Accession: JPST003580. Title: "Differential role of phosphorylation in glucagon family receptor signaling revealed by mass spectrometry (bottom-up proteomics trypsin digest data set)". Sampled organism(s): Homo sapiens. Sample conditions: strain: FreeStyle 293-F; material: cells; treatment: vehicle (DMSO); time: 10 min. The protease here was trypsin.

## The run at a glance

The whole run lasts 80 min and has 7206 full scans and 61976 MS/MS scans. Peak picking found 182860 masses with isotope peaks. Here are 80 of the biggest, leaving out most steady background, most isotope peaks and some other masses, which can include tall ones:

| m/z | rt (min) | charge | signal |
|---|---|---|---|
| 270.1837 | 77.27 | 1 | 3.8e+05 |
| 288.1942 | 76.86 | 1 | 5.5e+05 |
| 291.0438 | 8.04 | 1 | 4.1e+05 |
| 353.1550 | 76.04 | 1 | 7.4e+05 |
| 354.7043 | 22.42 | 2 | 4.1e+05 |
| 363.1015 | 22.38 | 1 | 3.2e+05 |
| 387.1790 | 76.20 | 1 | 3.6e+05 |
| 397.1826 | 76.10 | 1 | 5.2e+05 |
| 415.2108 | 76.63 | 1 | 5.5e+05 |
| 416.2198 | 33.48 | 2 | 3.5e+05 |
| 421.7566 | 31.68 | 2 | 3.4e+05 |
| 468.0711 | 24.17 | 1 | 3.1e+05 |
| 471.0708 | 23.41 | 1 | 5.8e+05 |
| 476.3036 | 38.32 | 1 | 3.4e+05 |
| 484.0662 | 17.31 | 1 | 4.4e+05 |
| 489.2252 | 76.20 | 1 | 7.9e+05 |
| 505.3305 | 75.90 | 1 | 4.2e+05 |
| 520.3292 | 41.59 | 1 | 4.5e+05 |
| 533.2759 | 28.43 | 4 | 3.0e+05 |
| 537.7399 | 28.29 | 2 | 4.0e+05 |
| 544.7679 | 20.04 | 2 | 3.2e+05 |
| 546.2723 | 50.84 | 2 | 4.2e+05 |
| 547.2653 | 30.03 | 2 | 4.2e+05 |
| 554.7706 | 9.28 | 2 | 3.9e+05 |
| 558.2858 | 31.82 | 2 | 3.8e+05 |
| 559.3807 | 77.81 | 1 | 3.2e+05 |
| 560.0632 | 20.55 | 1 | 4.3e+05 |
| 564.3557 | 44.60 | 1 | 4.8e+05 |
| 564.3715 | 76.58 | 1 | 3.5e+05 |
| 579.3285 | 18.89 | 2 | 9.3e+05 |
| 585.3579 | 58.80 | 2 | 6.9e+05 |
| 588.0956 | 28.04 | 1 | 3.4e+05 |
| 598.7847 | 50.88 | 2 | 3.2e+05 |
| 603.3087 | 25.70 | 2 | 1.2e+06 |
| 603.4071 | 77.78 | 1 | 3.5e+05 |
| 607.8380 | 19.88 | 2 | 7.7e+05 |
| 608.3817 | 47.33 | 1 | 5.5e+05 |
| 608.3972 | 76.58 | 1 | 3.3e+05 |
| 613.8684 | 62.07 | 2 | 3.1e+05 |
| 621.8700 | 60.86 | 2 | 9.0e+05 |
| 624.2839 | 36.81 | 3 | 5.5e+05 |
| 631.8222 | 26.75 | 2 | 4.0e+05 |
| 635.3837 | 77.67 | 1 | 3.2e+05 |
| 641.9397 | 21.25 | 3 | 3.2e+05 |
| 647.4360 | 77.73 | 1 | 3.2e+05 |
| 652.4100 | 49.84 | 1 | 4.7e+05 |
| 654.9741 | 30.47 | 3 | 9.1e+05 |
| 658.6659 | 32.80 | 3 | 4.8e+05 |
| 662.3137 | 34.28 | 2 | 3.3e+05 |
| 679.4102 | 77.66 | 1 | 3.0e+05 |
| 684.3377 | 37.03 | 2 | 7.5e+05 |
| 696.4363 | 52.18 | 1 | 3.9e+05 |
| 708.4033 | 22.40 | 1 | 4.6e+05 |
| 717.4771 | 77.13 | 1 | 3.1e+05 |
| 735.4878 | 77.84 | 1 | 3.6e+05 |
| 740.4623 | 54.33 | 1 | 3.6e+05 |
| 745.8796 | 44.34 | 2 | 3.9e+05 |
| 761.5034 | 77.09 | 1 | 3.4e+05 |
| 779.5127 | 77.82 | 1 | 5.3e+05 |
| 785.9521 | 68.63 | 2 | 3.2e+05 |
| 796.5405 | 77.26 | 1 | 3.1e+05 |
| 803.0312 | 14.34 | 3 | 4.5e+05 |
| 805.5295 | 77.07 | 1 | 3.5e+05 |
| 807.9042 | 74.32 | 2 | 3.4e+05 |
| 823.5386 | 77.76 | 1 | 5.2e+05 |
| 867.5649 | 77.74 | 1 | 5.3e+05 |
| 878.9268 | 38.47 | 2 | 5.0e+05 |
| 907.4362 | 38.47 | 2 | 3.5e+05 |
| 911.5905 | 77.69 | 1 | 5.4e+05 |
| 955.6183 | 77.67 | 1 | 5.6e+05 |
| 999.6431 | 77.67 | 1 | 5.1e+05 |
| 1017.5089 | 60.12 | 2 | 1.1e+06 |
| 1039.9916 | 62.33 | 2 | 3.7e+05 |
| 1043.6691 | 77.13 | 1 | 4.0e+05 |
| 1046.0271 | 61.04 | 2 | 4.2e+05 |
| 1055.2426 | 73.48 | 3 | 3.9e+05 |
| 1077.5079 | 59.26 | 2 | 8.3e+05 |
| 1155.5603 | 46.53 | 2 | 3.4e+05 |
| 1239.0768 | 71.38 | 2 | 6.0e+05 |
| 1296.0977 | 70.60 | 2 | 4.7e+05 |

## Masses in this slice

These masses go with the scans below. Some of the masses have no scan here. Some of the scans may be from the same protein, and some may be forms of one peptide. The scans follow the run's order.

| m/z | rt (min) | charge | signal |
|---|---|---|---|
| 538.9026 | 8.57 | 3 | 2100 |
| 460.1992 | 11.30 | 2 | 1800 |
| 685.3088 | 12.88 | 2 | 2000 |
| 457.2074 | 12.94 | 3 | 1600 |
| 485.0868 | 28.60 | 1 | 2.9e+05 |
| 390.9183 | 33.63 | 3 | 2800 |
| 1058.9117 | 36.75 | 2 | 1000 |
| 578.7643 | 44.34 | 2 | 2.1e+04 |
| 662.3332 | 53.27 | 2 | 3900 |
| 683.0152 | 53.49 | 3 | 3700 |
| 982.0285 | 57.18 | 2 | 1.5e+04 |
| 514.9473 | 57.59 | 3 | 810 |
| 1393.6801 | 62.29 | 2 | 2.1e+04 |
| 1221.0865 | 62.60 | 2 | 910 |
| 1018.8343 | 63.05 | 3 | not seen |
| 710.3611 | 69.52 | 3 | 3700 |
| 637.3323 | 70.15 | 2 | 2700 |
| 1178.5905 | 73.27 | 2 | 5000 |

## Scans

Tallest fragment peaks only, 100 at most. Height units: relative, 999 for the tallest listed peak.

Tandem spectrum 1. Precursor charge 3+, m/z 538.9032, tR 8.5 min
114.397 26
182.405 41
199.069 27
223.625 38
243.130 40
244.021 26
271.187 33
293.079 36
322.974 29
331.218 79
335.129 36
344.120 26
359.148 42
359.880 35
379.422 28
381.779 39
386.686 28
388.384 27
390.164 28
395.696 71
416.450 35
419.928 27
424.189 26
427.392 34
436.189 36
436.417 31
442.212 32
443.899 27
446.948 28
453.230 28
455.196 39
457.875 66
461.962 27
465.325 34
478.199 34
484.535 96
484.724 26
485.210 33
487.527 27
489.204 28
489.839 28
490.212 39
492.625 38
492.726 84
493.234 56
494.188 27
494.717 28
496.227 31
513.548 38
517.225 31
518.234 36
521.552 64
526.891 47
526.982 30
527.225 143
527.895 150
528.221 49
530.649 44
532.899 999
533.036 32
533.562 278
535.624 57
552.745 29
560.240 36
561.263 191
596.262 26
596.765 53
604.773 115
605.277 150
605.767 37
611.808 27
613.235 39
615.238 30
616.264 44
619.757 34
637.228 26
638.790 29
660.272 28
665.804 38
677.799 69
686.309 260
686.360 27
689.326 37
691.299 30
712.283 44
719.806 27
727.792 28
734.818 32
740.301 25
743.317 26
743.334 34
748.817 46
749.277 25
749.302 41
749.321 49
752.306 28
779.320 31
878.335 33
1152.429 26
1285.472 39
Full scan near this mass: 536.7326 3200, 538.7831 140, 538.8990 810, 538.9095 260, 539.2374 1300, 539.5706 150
Peak identities: 331.218 (y2), 223.625 (y3 2+), 561.263 (y4), 689.326 (y5), 395.696 (y6 2+), 492.726 (y7 2+), 604.773 (y9 2+), 686.309 (y10 2+), 457.875 (y10 3+), 743.334 (y11 2+), 494.188 (b4), 386.686 (y6-H2O 2+), 552.745 (y8-NH3 2+), 596.262 (y9-NH3 2+), 677.799 (y10-NH3 2+), 734.818 (y11-NH3 2+), 613.235 (b5-H2O), 1152.429 (b9-NH3), 712.283 (b11-NH3 2+), 532.899 (p-H2O 3+), 424.189 (int H[Carbamidomethyl]TQ), 605.277 (y9 2+ M+1)
Peptide: ENYSHH[Carbamidomethyl]TQDDRR
Posterior probability: 70%
Source protein: TATA-binding protein-associated factor 2N (TAF15, Q92804), if the peptide is right

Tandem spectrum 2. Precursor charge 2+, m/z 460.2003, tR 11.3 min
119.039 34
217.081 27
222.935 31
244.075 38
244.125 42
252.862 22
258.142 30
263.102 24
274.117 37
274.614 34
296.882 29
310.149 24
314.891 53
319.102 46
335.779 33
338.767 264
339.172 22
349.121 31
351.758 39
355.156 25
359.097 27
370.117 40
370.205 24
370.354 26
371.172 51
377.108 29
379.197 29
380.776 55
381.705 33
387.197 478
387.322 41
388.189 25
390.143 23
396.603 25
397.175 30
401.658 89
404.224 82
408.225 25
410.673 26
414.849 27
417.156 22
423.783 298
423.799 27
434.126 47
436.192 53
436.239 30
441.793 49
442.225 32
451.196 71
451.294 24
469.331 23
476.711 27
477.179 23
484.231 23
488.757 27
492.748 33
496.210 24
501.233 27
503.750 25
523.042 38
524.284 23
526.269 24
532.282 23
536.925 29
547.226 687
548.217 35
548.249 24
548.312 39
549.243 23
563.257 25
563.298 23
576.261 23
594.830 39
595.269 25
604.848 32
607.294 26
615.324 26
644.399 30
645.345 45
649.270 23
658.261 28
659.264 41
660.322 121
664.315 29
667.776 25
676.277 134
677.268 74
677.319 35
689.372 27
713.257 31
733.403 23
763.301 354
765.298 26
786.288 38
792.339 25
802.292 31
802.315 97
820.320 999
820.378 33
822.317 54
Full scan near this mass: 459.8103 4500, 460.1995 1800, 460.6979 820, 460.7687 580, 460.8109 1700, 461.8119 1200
Peak identities: 387.197 (y3), 547.226 (y4), 274.117 (y4 2+), 676.277 (y5), 763.301 (y6), 820.320 (y7), 410.673 (y7 2+), 244.125 (b3), 658.261 (y5-H2O), 802.315 (y7-H2O), 401.658 (y7-H2O 2+), 355.156 (b4-H2O), 451.196 (p-H2O 2+), 217.081 (int SE), 377.108 (int SEC[Carbamidomethyl])
Peptide: VGSEC[Carbamidomethyl]PDR
Posterior probability: 99%
Source protein: a variant or close relative of Polyadenylate-binding protein 4 (PABPC4, Q13310)

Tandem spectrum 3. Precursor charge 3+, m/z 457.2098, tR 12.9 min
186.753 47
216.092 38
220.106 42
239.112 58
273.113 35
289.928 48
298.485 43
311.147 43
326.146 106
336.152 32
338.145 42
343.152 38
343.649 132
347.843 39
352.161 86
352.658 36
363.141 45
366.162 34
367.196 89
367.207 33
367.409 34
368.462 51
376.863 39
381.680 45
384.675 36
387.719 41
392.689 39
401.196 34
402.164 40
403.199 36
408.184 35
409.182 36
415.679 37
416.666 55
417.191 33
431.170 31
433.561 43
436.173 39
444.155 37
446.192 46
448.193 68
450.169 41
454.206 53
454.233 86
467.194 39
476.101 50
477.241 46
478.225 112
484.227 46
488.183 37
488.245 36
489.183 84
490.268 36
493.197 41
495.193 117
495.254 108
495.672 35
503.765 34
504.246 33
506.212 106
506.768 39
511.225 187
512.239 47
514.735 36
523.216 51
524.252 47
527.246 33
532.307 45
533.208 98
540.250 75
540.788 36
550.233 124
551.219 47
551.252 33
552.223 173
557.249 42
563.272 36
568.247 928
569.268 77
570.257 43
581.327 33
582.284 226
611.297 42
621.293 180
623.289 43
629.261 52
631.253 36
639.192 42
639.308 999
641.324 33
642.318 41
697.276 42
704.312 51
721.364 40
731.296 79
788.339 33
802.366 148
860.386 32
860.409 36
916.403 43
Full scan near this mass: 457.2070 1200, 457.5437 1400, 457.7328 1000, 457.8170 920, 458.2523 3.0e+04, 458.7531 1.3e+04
Peak identities: 367.196 (y3), 495.254 (y4), 582.284 (y5), 639.308 (y6), 802.366 (y7), 916.403 (y9), 239.112 (b2), 326.146 (b3), 454.206 (b4), 511.225 (b5), 568.247 (b6), 731.296 (b7), 366.162 (b7 2+), 788.339 (b8), 477.241 (y4-H2O), 478.225 (y4-NH3), 621.293 (y6-H2O), 311.147 (y6-H2O 2+), 392.689 (y7-H2O 2+), 557.249 (y11-H2O 2+), 550.233 (b6-H2O), 551.219 (b6-NH3), 540.250 (a6)
Peptide: THSQGGYGSQGYK
Posterior probability: 99%
Source protein: Phenylalanine--tRNA ligase alpha subunit (FARSA, Q9Y285)

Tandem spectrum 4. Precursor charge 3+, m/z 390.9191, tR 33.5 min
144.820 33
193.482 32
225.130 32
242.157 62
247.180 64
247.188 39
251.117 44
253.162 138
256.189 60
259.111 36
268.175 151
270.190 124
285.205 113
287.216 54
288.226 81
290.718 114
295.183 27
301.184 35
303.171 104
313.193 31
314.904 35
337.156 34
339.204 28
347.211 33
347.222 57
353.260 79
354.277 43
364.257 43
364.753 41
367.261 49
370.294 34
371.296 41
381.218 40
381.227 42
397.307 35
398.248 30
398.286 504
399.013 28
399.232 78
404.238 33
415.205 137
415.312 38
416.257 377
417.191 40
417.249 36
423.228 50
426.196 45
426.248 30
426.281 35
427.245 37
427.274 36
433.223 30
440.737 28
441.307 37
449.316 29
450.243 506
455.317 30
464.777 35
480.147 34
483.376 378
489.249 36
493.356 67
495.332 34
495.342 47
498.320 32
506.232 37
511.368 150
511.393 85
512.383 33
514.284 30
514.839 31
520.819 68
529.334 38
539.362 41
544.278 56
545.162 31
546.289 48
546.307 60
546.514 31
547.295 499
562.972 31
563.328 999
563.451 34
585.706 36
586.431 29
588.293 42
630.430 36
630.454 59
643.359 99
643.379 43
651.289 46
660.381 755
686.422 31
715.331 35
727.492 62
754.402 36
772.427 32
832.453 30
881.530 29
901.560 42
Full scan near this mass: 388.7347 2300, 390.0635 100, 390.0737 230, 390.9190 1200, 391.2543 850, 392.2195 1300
Peak identities: 295.183 (y5 2+), 660.381 (y6), 285.205 (b2), 398.286 (b3), 511.368 (b4), 256.189 (b4 2+), 643.359 (y6-NH3), 268.175 (b2-NH3), 493.356 (b4-H2O), 247.180 (b4-H2O 2+), 347.222 (b6-H2O 2+), 370.294 (a3), 483.376 (a4)
Peptide: RKLLAEVTLK
Posterior probability: 50%
Source protein: Phenylalanine--tRNA ligase alpha subunit (FARSA, Q9Y285), if the peptide is right

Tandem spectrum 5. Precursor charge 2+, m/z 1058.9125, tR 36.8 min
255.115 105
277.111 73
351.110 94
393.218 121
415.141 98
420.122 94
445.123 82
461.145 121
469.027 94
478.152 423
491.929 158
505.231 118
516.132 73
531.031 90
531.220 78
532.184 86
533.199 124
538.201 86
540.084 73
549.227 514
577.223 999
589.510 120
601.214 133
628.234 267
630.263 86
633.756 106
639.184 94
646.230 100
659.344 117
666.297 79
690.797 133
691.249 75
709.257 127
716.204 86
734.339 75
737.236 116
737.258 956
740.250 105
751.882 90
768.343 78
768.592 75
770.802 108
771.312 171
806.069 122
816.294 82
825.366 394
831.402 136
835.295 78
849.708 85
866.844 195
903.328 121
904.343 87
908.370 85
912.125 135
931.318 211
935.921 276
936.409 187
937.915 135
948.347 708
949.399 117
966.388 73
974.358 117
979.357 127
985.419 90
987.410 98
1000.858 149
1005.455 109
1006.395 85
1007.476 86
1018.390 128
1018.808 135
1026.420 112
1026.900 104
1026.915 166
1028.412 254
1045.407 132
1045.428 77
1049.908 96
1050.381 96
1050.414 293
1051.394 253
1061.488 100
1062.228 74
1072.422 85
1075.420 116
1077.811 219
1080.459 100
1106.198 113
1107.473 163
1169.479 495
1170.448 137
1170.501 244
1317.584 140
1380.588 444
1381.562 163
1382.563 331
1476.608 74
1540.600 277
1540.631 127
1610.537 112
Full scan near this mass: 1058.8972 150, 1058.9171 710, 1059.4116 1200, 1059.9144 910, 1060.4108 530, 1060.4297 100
Peak identities: 393.218 (y3), 768.343 (y6), 825.366 (y7), 1072.422 (y9), 1169.479 (y10), 1380.588 (y12), 690.797 (y12 2+), 1540.600 (y13), 770.802 (y13 2+), 478.152 (b4), 577.223 (b5), 737.258 (b6), 948.347 (b8), 1045.407 (b9), 1610.537 (b14), 633.756 (y11-NH3 2+), 1476.608 (y13-CH4SO), 1006.395 (y17-H2O 2+), 816.294 (b7-H2O), 931.318 (b8-NH3), 549.227 (a5), 709.257 (a6), 1026.915 (p-CH4SO 2+), 1049.908 (p-H2O 2+), 1050.414 (p-NH3 2+)
Peptide: SGDW[Dioxidation]VC[Carbamidomethyl]PNPSC[Carbamidomethyl]GNM[Oxidation]NFAR
Posterior probability: 85%
Source protein: TATA-binding protein-associated factor 2N (TAF15, Q92804)

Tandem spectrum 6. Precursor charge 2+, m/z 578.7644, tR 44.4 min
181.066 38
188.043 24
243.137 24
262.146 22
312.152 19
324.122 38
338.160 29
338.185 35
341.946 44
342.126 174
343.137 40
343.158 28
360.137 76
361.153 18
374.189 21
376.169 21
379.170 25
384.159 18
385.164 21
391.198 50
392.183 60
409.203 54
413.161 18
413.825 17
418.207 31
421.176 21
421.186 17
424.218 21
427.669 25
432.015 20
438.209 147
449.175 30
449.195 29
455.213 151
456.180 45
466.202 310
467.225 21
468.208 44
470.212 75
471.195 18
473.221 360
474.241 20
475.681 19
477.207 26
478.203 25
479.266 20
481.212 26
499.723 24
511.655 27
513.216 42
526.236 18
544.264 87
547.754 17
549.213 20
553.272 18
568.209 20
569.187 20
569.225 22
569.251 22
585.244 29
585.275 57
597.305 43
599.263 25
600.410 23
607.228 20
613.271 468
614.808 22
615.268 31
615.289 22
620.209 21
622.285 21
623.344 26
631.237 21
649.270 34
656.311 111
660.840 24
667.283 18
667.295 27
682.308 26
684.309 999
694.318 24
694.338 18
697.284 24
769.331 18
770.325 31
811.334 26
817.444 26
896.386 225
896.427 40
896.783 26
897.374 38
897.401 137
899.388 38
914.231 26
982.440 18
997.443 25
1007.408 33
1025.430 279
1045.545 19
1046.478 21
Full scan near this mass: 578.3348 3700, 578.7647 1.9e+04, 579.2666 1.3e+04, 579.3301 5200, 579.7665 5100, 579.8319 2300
Peak identities: 338.185 (y2), 553.272 (y4), 684.309 (y5), 243.137 (b2), 473.221 (b4), 667.283 (y5-NH3), 896.386 (y7-H2O), 897.374 (y7-NH3), 449.195 (y7-NH3 2+), 1025.430 (y8-H2O), 513.216 (y8-H2O 2+), 455.213 (b4-H2O), 360.137 (int ETE)
Peptide: LETEMQSYR
Posterior probability: 85%
Source protein: Ankyrin repeat domain-containing protein 36B (ANKRD36B, Q8N2N9) (or a close relative)

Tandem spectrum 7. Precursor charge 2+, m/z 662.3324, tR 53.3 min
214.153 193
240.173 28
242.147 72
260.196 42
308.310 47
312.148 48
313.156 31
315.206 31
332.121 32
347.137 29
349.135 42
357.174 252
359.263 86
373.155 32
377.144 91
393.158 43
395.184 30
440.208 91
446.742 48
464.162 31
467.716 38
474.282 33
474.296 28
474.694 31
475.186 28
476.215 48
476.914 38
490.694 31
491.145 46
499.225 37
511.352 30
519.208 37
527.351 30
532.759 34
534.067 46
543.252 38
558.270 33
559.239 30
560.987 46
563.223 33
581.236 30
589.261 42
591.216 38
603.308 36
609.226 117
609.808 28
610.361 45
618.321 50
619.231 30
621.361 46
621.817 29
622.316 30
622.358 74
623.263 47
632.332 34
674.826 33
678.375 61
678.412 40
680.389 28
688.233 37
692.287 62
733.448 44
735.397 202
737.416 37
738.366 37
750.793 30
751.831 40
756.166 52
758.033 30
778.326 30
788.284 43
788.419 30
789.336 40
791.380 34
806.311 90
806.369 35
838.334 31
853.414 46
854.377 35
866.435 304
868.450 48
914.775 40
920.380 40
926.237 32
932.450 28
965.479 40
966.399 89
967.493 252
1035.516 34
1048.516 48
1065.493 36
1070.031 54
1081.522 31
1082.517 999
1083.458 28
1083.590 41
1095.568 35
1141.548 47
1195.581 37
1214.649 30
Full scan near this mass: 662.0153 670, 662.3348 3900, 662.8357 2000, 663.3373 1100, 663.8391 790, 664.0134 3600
Peak identities: 260.196 (y2), 359.263 (y3), 474.296 (y4), 621.361 (y5), 735.397 (y6), 866.435 (y7), 967.493 (y8), 1082.517 (y9), 1195.581 (y10), 242.147 (b2), 357.174 (b3), 589.261 (b5), 1065.493 (y9-NH3), 532.759 (y9-H2O 2+), 440.208 (b4-H2O), 214.153 (a2), 347.137 (int TMN), 377.144 (int NFD), 393.158 (int MNF), 476.215 (int NFDV)
Peptide: [Carbamidomethyl]-ALDTMNFDVIK
Posterior probability: 85%
Source protein: Polyadenylate-binding protein 1 (PABPC1, P11940) (or a close relative)

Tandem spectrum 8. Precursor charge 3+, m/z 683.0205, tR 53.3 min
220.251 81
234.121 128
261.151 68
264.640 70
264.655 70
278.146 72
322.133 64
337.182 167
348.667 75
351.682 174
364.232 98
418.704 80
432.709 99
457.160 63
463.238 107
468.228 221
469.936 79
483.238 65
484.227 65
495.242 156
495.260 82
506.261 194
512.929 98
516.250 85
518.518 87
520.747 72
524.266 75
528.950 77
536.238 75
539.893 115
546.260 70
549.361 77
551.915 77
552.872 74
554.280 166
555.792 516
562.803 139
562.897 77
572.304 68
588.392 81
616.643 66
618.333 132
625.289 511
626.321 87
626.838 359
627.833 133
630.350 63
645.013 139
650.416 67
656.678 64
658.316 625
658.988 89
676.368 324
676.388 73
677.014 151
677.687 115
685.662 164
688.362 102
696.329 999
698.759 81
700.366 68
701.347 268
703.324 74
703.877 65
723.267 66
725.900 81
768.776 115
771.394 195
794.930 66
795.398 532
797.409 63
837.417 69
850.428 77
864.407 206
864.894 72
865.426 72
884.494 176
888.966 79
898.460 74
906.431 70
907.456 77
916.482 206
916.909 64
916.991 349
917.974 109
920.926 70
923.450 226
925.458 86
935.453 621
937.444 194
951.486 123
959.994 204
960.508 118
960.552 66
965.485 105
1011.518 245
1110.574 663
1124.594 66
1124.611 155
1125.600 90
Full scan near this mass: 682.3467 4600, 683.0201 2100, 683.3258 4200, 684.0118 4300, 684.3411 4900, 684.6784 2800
Peak identities: 625.289 (y5), 696.329 (y6), 348.667 (y6 2+), 795.398 (y7), 923.450 (y8), 916.482 (y17 2+), 959.994 (y18 2+), 1011.518 (b10), 506.261 (b10 2+), 1124.611 (b11), 562.803 (b11 2+), 626.838 (b12 2+), 676.368 (b13 2+), 906.431 (y8-NH3), 951.486 (y18-NH3 2+), 457.160 (b5-H2O), 677.014 (p-H2O 3+), 650.416 (int PVLLQV), 916.991 (y17 2+ M+1)
Peptide: [Carbamidomethyl]-ASGDSARPVLLQVAESAYR
Posterior probability: 35%
Source protein: Electrogenic aspartate/glutamate antiporter SLC25A13, mitochondrial (SLC25A13, Q9UJS0), if the peptide is right

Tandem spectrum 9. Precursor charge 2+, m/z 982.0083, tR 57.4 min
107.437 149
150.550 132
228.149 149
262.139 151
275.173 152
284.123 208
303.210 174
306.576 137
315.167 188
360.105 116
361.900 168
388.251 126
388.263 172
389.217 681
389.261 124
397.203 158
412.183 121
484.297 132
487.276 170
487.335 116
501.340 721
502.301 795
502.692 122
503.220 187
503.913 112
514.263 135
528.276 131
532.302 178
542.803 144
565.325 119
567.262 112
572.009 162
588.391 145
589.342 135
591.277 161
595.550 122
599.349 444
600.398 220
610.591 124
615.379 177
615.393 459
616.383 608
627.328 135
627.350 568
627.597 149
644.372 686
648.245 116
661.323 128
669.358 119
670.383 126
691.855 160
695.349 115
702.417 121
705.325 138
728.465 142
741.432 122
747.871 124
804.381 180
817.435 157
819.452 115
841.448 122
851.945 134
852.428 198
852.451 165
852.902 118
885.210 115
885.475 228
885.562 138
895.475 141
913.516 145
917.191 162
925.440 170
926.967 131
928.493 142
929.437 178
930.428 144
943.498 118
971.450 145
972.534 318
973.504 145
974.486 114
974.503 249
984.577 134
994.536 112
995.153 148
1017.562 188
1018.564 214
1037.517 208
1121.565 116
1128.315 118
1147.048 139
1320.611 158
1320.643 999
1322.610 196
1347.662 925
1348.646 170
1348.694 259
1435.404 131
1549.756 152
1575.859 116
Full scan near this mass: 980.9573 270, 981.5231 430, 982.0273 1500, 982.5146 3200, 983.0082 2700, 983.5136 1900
Peak identities: 275.173 (y2), 388.251 (y3), 501.340 (y4), 600.398 (y5), 1017.562 (y9), 1347.662 (y12), 389.217 (b3), 502.301 (b4), 615.393 (b5), 702.417 (b6), 817.435 (b7), 913.516 (y8-NH3), 484.297 (b4-H2O), 928.493 (b8-NH3), 972.534 (p-H2O 2+), 315.167 (int QSV), 1018.564 (y9 M+1)
Peptide: FIQLLSDQSDQSVLIQK picked at isotope +1
Posterior probability: 50%
Runners-up: FIQLLSDQ[Deamidated]SDQSVLIQK, 35%
Source protein: Importin-7 (IPO7, O95373)

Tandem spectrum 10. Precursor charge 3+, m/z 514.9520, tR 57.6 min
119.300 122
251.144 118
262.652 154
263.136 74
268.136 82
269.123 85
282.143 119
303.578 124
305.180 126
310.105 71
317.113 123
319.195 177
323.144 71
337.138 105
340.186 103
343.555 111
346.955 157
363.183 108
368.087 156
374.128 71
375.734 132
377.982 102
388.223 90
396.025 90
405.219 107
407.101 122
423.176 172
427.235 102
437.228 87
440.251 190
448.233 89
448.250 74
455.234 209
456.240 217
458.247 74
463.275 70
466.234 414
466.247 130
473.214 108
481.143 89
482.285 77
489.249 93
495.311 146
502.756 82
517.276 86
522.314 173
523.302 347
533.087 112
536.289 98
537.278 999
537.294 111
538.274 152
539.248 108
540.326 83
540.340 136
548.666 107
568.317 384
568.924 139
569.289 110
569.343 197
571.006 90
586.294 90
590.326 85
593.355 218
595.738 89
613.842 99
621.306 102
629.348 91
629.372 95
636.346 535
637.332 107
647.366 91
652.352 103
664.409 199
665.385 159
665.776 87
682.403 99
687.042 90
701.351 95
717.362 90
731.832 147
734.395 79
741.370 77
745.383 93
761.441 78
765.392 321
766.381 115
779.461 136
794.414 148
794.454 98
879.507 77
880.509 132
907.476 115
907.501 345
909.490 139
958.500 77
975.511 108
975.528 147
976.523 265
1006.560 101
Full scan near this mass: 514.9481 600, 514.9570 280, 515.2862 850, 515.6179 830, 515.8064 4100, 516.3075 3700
Peak identities: 466.247 (y3), 537.278 (y4), 636.346 (y5), 765.392 (y6), 975.528 (y8), 458.247 (y11 3+), 455.234 (b4), 568.317 (b5), 665.385 (b6), 907.501 (b8), 1006.560 (b9), 448.233 (y3-H2O), 958.500 (y8-NH3), 536.289 (y9-NH3 2+), 437.228 (b4-H2O), 647.366 (b6-H2O), 540.326 (a5), 879.507 (a8), 340.186 (int PLE)
Peptide: LGFHLPLEVAYQR
Posterior probability: 99%
Source protein: Plectin (PLEC, Q15149)

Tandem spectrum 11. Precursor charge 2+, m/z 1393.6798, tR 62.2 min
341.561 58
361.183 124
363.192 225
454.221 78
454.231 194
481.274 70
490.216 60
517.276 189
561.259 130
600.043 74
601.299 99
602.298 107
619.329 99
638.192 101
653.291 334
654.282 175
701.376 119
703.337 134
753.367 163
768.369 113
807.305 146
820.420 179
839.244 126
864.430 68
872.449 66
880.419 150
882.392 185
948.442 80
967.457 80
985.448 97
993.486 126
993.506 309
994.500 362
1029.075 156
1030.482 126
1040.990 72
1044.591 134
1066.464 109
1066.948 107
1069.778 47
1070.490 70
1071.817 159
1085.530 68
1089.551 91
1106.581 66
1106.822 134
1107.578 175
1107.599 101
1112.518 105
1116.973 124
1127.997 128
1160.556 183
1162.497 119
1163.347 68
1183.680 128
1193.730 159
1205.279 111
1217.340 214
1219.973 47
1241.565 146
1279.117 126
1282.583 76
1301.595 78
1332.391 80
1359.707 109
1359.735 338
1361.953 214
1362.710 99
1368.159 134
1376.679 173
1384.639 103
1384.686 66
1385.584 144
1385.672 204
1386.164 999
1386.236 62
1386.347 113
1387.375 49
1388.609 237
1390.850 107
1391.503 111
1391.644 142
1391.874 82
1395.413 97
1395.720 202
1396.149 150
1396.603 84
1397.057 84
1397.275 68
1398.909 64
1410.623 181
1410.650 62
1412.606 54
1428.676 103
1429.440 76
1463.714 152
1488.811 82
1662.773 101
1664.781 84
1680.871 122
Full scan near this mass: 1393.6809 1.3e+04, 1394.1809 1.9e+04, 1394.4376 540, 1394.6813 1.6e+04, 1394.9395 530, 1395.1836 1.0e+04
Peak identities: no assignments
Peptide: none found

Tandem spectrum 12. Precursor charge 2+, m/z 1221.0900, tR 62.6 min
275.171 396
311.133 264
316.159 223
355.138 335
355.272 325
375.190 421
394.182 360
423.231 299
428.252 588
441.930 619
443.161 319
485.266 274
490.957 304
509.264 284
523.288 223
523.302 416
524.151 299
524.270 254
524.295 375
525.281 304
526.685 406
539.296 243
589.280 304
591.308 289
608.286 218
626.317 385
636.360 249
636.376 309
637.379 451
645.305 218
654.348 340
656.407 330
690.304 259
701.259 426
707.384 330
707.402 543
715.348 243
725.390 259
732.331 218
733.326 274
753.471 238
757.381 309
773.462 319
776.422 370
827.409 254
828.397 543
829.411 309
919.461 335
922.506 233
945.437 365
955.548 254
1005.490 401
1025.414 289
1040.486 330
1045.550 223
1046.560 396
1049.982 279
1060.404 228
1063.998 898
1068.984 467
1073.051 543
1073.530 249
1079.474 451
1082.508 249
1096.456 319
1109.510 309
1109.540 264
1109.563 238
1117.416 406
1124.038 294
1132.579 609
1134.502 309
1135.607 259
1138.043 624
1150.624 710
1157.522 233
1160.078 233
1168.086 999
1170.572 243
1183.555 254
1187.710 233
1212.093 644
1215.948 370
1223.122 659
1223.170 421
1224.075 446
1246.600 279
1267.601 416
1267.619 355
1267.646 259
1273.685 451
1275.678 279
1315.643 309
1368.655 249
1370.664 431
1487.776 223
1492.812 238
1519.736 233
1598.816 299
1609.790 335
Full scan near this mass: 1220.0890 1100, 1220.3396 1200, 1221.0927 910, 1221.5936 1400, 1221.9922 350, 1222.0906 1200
Peak identities: 275.171 (y2), 523.288 (y4), 636.376 (y5), 707.402 (y6), 1109.540 (y10), 1267.619 (y12), 1368.655 (y13), 1063.998 (y20 2+), 428.252 (b4), 485.266 (b5), 645.305 (b6), 732.331 (b7), 1073.530 (b10), 827.409 (b8-H2O), 1212.093 (p-H2O 2+)
Peptide: [Carbamidomethyl]-GSLLGC[Carbamidomethyl]SIDITSAADSEAITFQK
Posterior probability: 75%
Source protein: Calpain-2 catalytic subunit (CAPN2, P17655), if the peptide is right

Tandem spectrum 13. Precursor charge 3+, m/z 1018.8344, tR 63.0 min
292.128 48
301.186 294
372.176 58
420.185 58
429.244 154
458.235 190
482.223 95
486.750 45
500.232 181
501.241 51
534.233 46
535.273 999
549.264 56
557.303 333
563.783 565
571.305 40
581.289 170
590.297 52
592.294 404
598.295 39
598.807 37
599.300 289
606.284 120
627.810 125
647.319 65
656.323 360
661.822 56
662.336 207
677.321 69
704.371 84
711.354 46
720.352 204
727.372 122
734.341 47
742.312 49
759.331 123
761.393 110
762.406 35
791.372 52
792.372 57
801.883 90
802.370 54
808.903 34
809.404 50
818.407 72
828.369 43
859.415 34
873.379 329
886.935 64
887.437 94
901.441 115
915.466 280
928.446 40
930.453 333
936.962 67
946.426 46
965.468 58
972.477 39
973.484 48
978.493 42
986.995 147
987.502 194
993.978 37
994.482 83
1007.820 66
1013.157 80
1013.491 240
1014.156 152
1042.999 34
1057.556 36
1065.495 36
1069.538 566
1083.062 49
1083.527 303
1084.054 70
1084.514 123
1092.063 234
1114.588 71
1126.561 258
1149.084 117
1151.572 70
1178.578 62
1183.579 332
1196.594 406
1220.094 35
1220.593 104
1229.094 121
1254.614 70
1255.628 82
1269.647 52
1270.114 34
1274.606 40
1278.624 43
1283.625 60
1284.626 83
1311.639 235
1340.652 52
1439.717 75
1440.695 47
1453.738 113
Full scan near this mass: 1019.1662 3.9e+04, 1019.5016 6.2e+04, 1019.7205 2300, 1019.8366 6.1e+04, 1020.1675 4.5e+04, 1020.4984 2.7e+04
Peak identities: 859.415 (y7), 486.750 (y8 2+), 1149.084 (y18 2+), 500.232 (b4), 1254.614 (b10), 1439.717 (b23 2+), 1083.527 (y9-H2O), 1084.514 (y9-NH3), 1340.652 (y11-H2O), 1453.738 (y23-H2O 2+), 482.223 (b4-H2O), 1255.628 (b10 M+1)
Peptide: QEELQQLEQQRRQQEELLAEENQR picked at isotope +2
Posterior probability: 15%
Runners-up: QEELQQ[Deamidated]LEQQRRQQEELLAEENQR picked at isotope +1, 10%; QLEEQLRIMDSDLESINAAEDKYSQK picked at isotope +1, 5%; QEELQ[Deamidated]QLEQQRRQQEELLAEENQR picked at isotope +1, 5%
Source protein: Plectin (PLEC, Q15149), if the peptide is right

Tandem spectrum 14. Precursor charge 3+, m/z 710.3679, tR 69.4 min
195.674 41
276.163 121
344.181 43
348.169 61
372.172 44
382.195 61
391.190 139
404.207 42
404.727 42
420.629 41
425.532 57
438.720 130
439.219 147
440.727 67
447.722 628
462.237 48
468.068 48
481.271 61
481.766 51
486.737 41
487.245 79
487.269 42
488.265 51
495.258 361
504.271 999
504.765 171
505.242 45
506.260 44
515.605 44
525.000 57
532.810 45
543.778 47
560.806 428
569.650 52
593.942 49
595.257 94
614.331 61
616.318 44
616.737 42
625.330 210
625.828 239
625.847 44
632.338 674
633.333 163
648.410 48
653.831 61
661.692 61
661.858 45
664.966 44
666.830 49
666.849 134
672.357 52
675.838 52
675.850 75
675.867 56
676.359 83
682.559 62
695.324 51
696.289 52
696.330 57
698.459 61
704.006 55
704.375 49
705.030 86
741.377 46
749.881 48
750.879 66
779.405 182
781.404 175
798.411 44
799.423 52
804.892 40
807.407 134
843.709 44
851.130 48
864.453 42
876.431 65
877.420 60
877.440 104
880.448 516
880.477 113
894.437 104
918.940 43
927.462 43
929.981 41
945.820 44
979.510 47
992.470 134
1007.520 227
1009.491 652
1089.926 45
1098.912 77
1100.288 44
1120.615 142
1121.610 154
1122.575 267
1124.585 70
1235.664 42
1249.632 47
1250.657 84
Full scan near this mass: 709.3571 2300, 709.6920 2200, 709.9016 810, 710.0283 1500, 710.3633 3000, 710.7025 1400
Peak identities: 276.163 (y2), 391.190 (y3), 504.271 (y4), 632.338 (y5), 779.405 (y6), 880.448 (y7), 440.727 (y7 2+), 1009.491 (y8), 505.242 (y8 2+), 1122.575 (y9), 1235.664 (y10), 661.858 (y11 2+), 595.257 (b4), 807.407 (b6), 404.207 (b6 2+), 894.437 (b7), 447.722 (b7 2+), 1007.520 (b8), 1120.615 (b9), 560.806 (b9 2+), 1249.632 (b10), 625.330 (b10 2+), 675.850 (b11 2+), 927.462 (b15 2+), 487.245 (y4-NH3), 614.331 (y5-H2O), 992.470 (y8-NH3), 876.431 (b7-H2O), 877.420 (b7-NH3), 438.720 (b7-H2O 2+), 439.219 (b7-NH3 2+), 495.258 (b8-H2O 2+), 616.318 (b10-H2O 2+), 666.849 (b11-H2O 2+), 804.892 (b13-NH3 2+), 918.940 (b15-NH3 2+), 704.375 (p-H2O 3+), 344.181 (int LET), 625.828 (b10 2+ M+1), 1121.610 (b9 M+1)
Peptide: H[Carbamidomethyl]REDVLSLLETFQLDTR
Posterior probability: 40%
Runners-up: [Carbamidomethyl]-HREDVLSLLETFQLDTR, 10%; HRE[Carbamidomethyl]DVLSLLETFQLDTR, 10%; HRED[Carbamidomethyl]VLSLLETFQLDTR, 5%
Source protein: Fanconi anemia group D2 protein (FANCD2, Q9BXW9), if the peptide is right

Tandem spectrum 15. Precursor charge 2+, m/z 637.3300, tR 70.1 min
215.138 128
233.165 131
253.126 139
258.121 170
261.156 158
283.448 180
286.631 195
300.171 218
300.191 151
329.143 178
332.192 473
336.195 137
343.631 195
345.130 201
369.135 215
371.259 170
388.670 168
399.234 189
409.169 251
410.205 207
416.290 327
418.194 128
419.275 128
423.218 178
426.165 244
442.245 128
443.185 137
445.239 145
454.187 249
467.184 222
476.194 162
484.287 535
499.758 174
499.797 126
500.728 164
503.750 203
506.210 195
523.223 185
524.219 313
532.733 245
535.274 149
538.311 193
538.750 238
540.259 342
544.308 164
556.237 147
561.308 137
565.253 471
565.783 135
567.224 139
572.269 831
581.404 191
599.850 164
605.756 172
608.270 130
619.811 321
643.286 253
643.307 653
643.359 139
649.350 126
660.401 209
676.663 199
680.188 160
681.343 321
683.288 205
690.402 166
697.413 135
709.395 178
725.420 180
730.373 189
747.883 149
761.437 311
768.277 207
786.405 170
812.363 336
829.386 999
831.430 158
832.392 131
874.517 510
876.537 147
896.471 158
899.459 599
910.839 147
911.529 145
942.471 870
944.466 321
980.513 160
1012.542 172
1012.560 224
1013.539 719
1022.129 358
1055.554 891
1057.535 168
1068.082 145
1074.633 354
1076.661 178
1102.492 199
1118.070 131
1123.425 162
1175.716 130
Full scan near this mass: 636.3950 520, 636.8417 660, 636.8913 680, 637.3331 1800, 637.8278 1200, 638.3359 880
Peak identities: 572.269 (y4), 643.307 (y5), 829.386 (y6), 942.471 (y7), 1055.554 (y8), 332.192 (b3), 812.363 (y6-NH3), 426.165 (int YFD), 484.287 (int LIWA)
Peptide: AFLIWAYFDK
Posterior probability: 99%
Source protein: m-AAA protease-interacting protein 1, mitochondrial (MAIP1, Q8WWC4)
Looks chimeric with: VVSIIAELLSTK (2+), giving 690.402 (y6), 761.437 (y7), 874.517 (y8), 1074.633 (y10)

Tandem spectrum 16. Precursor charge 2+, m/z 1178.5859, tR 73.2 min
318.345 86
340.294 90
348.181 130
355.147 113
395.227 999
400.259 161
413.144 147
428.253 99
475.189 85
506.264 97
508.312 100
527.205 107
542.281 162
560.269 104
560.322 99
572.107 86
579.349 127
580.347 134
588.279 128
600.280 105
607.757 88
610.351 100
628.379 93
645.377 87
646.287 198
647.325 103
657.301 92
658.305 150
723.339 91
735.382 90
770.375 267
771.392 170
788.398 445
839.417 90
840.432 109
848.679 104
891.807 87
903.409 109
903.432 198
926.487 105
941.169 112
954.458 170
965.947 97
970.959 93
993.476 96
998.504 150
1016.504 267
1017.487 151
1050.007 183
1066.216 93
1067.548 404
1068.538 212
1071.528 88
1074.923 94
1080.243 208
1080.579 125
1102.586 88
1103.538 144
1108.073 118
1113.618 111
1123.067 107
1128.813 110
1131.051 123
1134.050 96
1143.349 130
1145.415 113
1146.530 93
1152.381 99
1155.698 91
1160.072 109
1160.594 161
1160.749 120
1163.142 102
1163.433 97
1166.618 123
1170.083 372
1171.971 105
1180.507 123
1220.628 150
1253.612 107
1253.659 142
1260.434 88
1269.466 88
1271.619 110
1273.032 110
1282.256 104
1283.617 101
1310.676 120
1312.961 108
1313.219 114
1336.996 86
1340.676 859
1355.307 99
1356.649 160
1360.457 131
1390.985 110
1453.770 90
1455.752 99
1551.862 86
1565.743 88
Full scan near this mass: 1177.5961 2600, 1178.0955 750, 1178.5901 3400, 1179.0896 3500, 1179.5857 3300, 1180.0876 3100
Peak identities: 395.227 (y3), 508.312 (y4), 579.349 (y5), 839.417 (y7), 954.458 (y8), 1067.548 (y9), 1166.618 (y10), 1253.659 (y11), 1340.676 (y12), 1453.770 (y13), 993.476 (y18 2+), 1050.007 (y19 2+), 428.253 (b5), 588.279 (b6), 788.398 (b8), 903.432 (b9), 1016.504 (b10), 1103.538 (b11), 657.301 (b7-H2O), 770.375 (b8-H2O), 998.504 (b10-H2O), 1271.619 (b13-H2O), 1170.083 (p-NH3 2+)
Peptide: GSLLGC[Carbamidomethyl]SIDISSVLDMEAITFK
Posterior probability: 99%
Source protein: Calpain-1 catalytic subunit (CAPN1, P07384)

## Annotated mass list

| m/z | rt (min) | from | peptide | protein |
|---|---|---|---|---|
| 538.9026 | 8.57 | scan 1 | ENYSHH[Carbamidomethyl]TQDDRR (uncertain) | TAF15, if the peptide is right |
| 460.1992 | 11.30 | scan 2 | VGSEC[Carbamidomethyl]PDR | a variant or close relative of PABPC4 |
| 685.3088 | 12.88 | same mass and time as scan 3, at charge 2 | THSQGGYGSQGYK | FARSA |
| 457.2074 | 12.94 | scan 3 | THSQGGYGSQGYK | FARSA |
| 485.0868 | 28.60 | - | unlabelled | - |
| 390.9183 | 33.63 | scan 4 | RKLLAEVTLK (only a guess) | FARSA, if the peptide is right |
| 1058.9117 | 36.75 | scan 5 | SGDW[Dioxidation]VC[Carbamidomethyl]PNPSC[Carbamidomethyl]GNM[Oxidation]NFAR | TAF15 |
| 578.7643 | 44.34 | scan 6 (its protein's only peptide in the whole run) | LETEMQSYR | ANKRD36B (or a close relative) (rests on one peptide) |
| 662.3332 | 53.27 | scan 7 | [Carbamidomethyl]-ALDTMNFDVIK | PABPC1 (or a close relative) |
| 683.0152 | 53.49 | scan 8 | [Carbamidomethyl]-ASGDSARPVLLQVAESAYR (only a guess) | SLC25A13, if the peptide is right |
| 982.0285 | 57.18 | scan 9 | FIQLLSDQSDQSVLIQK picked at isotope +1 (uncertain) | IPO7 |
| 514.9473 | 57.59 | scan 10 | LGFHLPLEVAYQR | PLEC |
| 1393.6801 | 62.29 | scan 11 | unlabelled | - |
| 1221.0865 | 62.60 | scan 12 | [Carbamidomethyl]-GSLLGC[Carbamidomethyl]SIDITSAADSEAITFQK (uncertain) | CAPN2, if the peptide is right |
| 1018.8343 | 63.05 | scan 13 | QEELQQLEQQRRQQEELLAEENQR picked at isotope +2 (only a guess) | PLEC, if the peptide is right |
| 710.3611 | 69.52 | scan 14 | H[Carbamidomethyl]REDVLSLLETFQLDTR (only a guess) | FANCD2, if the peptide is right |
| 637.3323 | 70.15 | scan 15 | AFLIWAYFDK | MAIP1 |
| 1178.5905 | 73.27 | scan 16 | GSLLGC[Carbamidomethyl]SIDISSVLDMEAITFK | CAPN1 |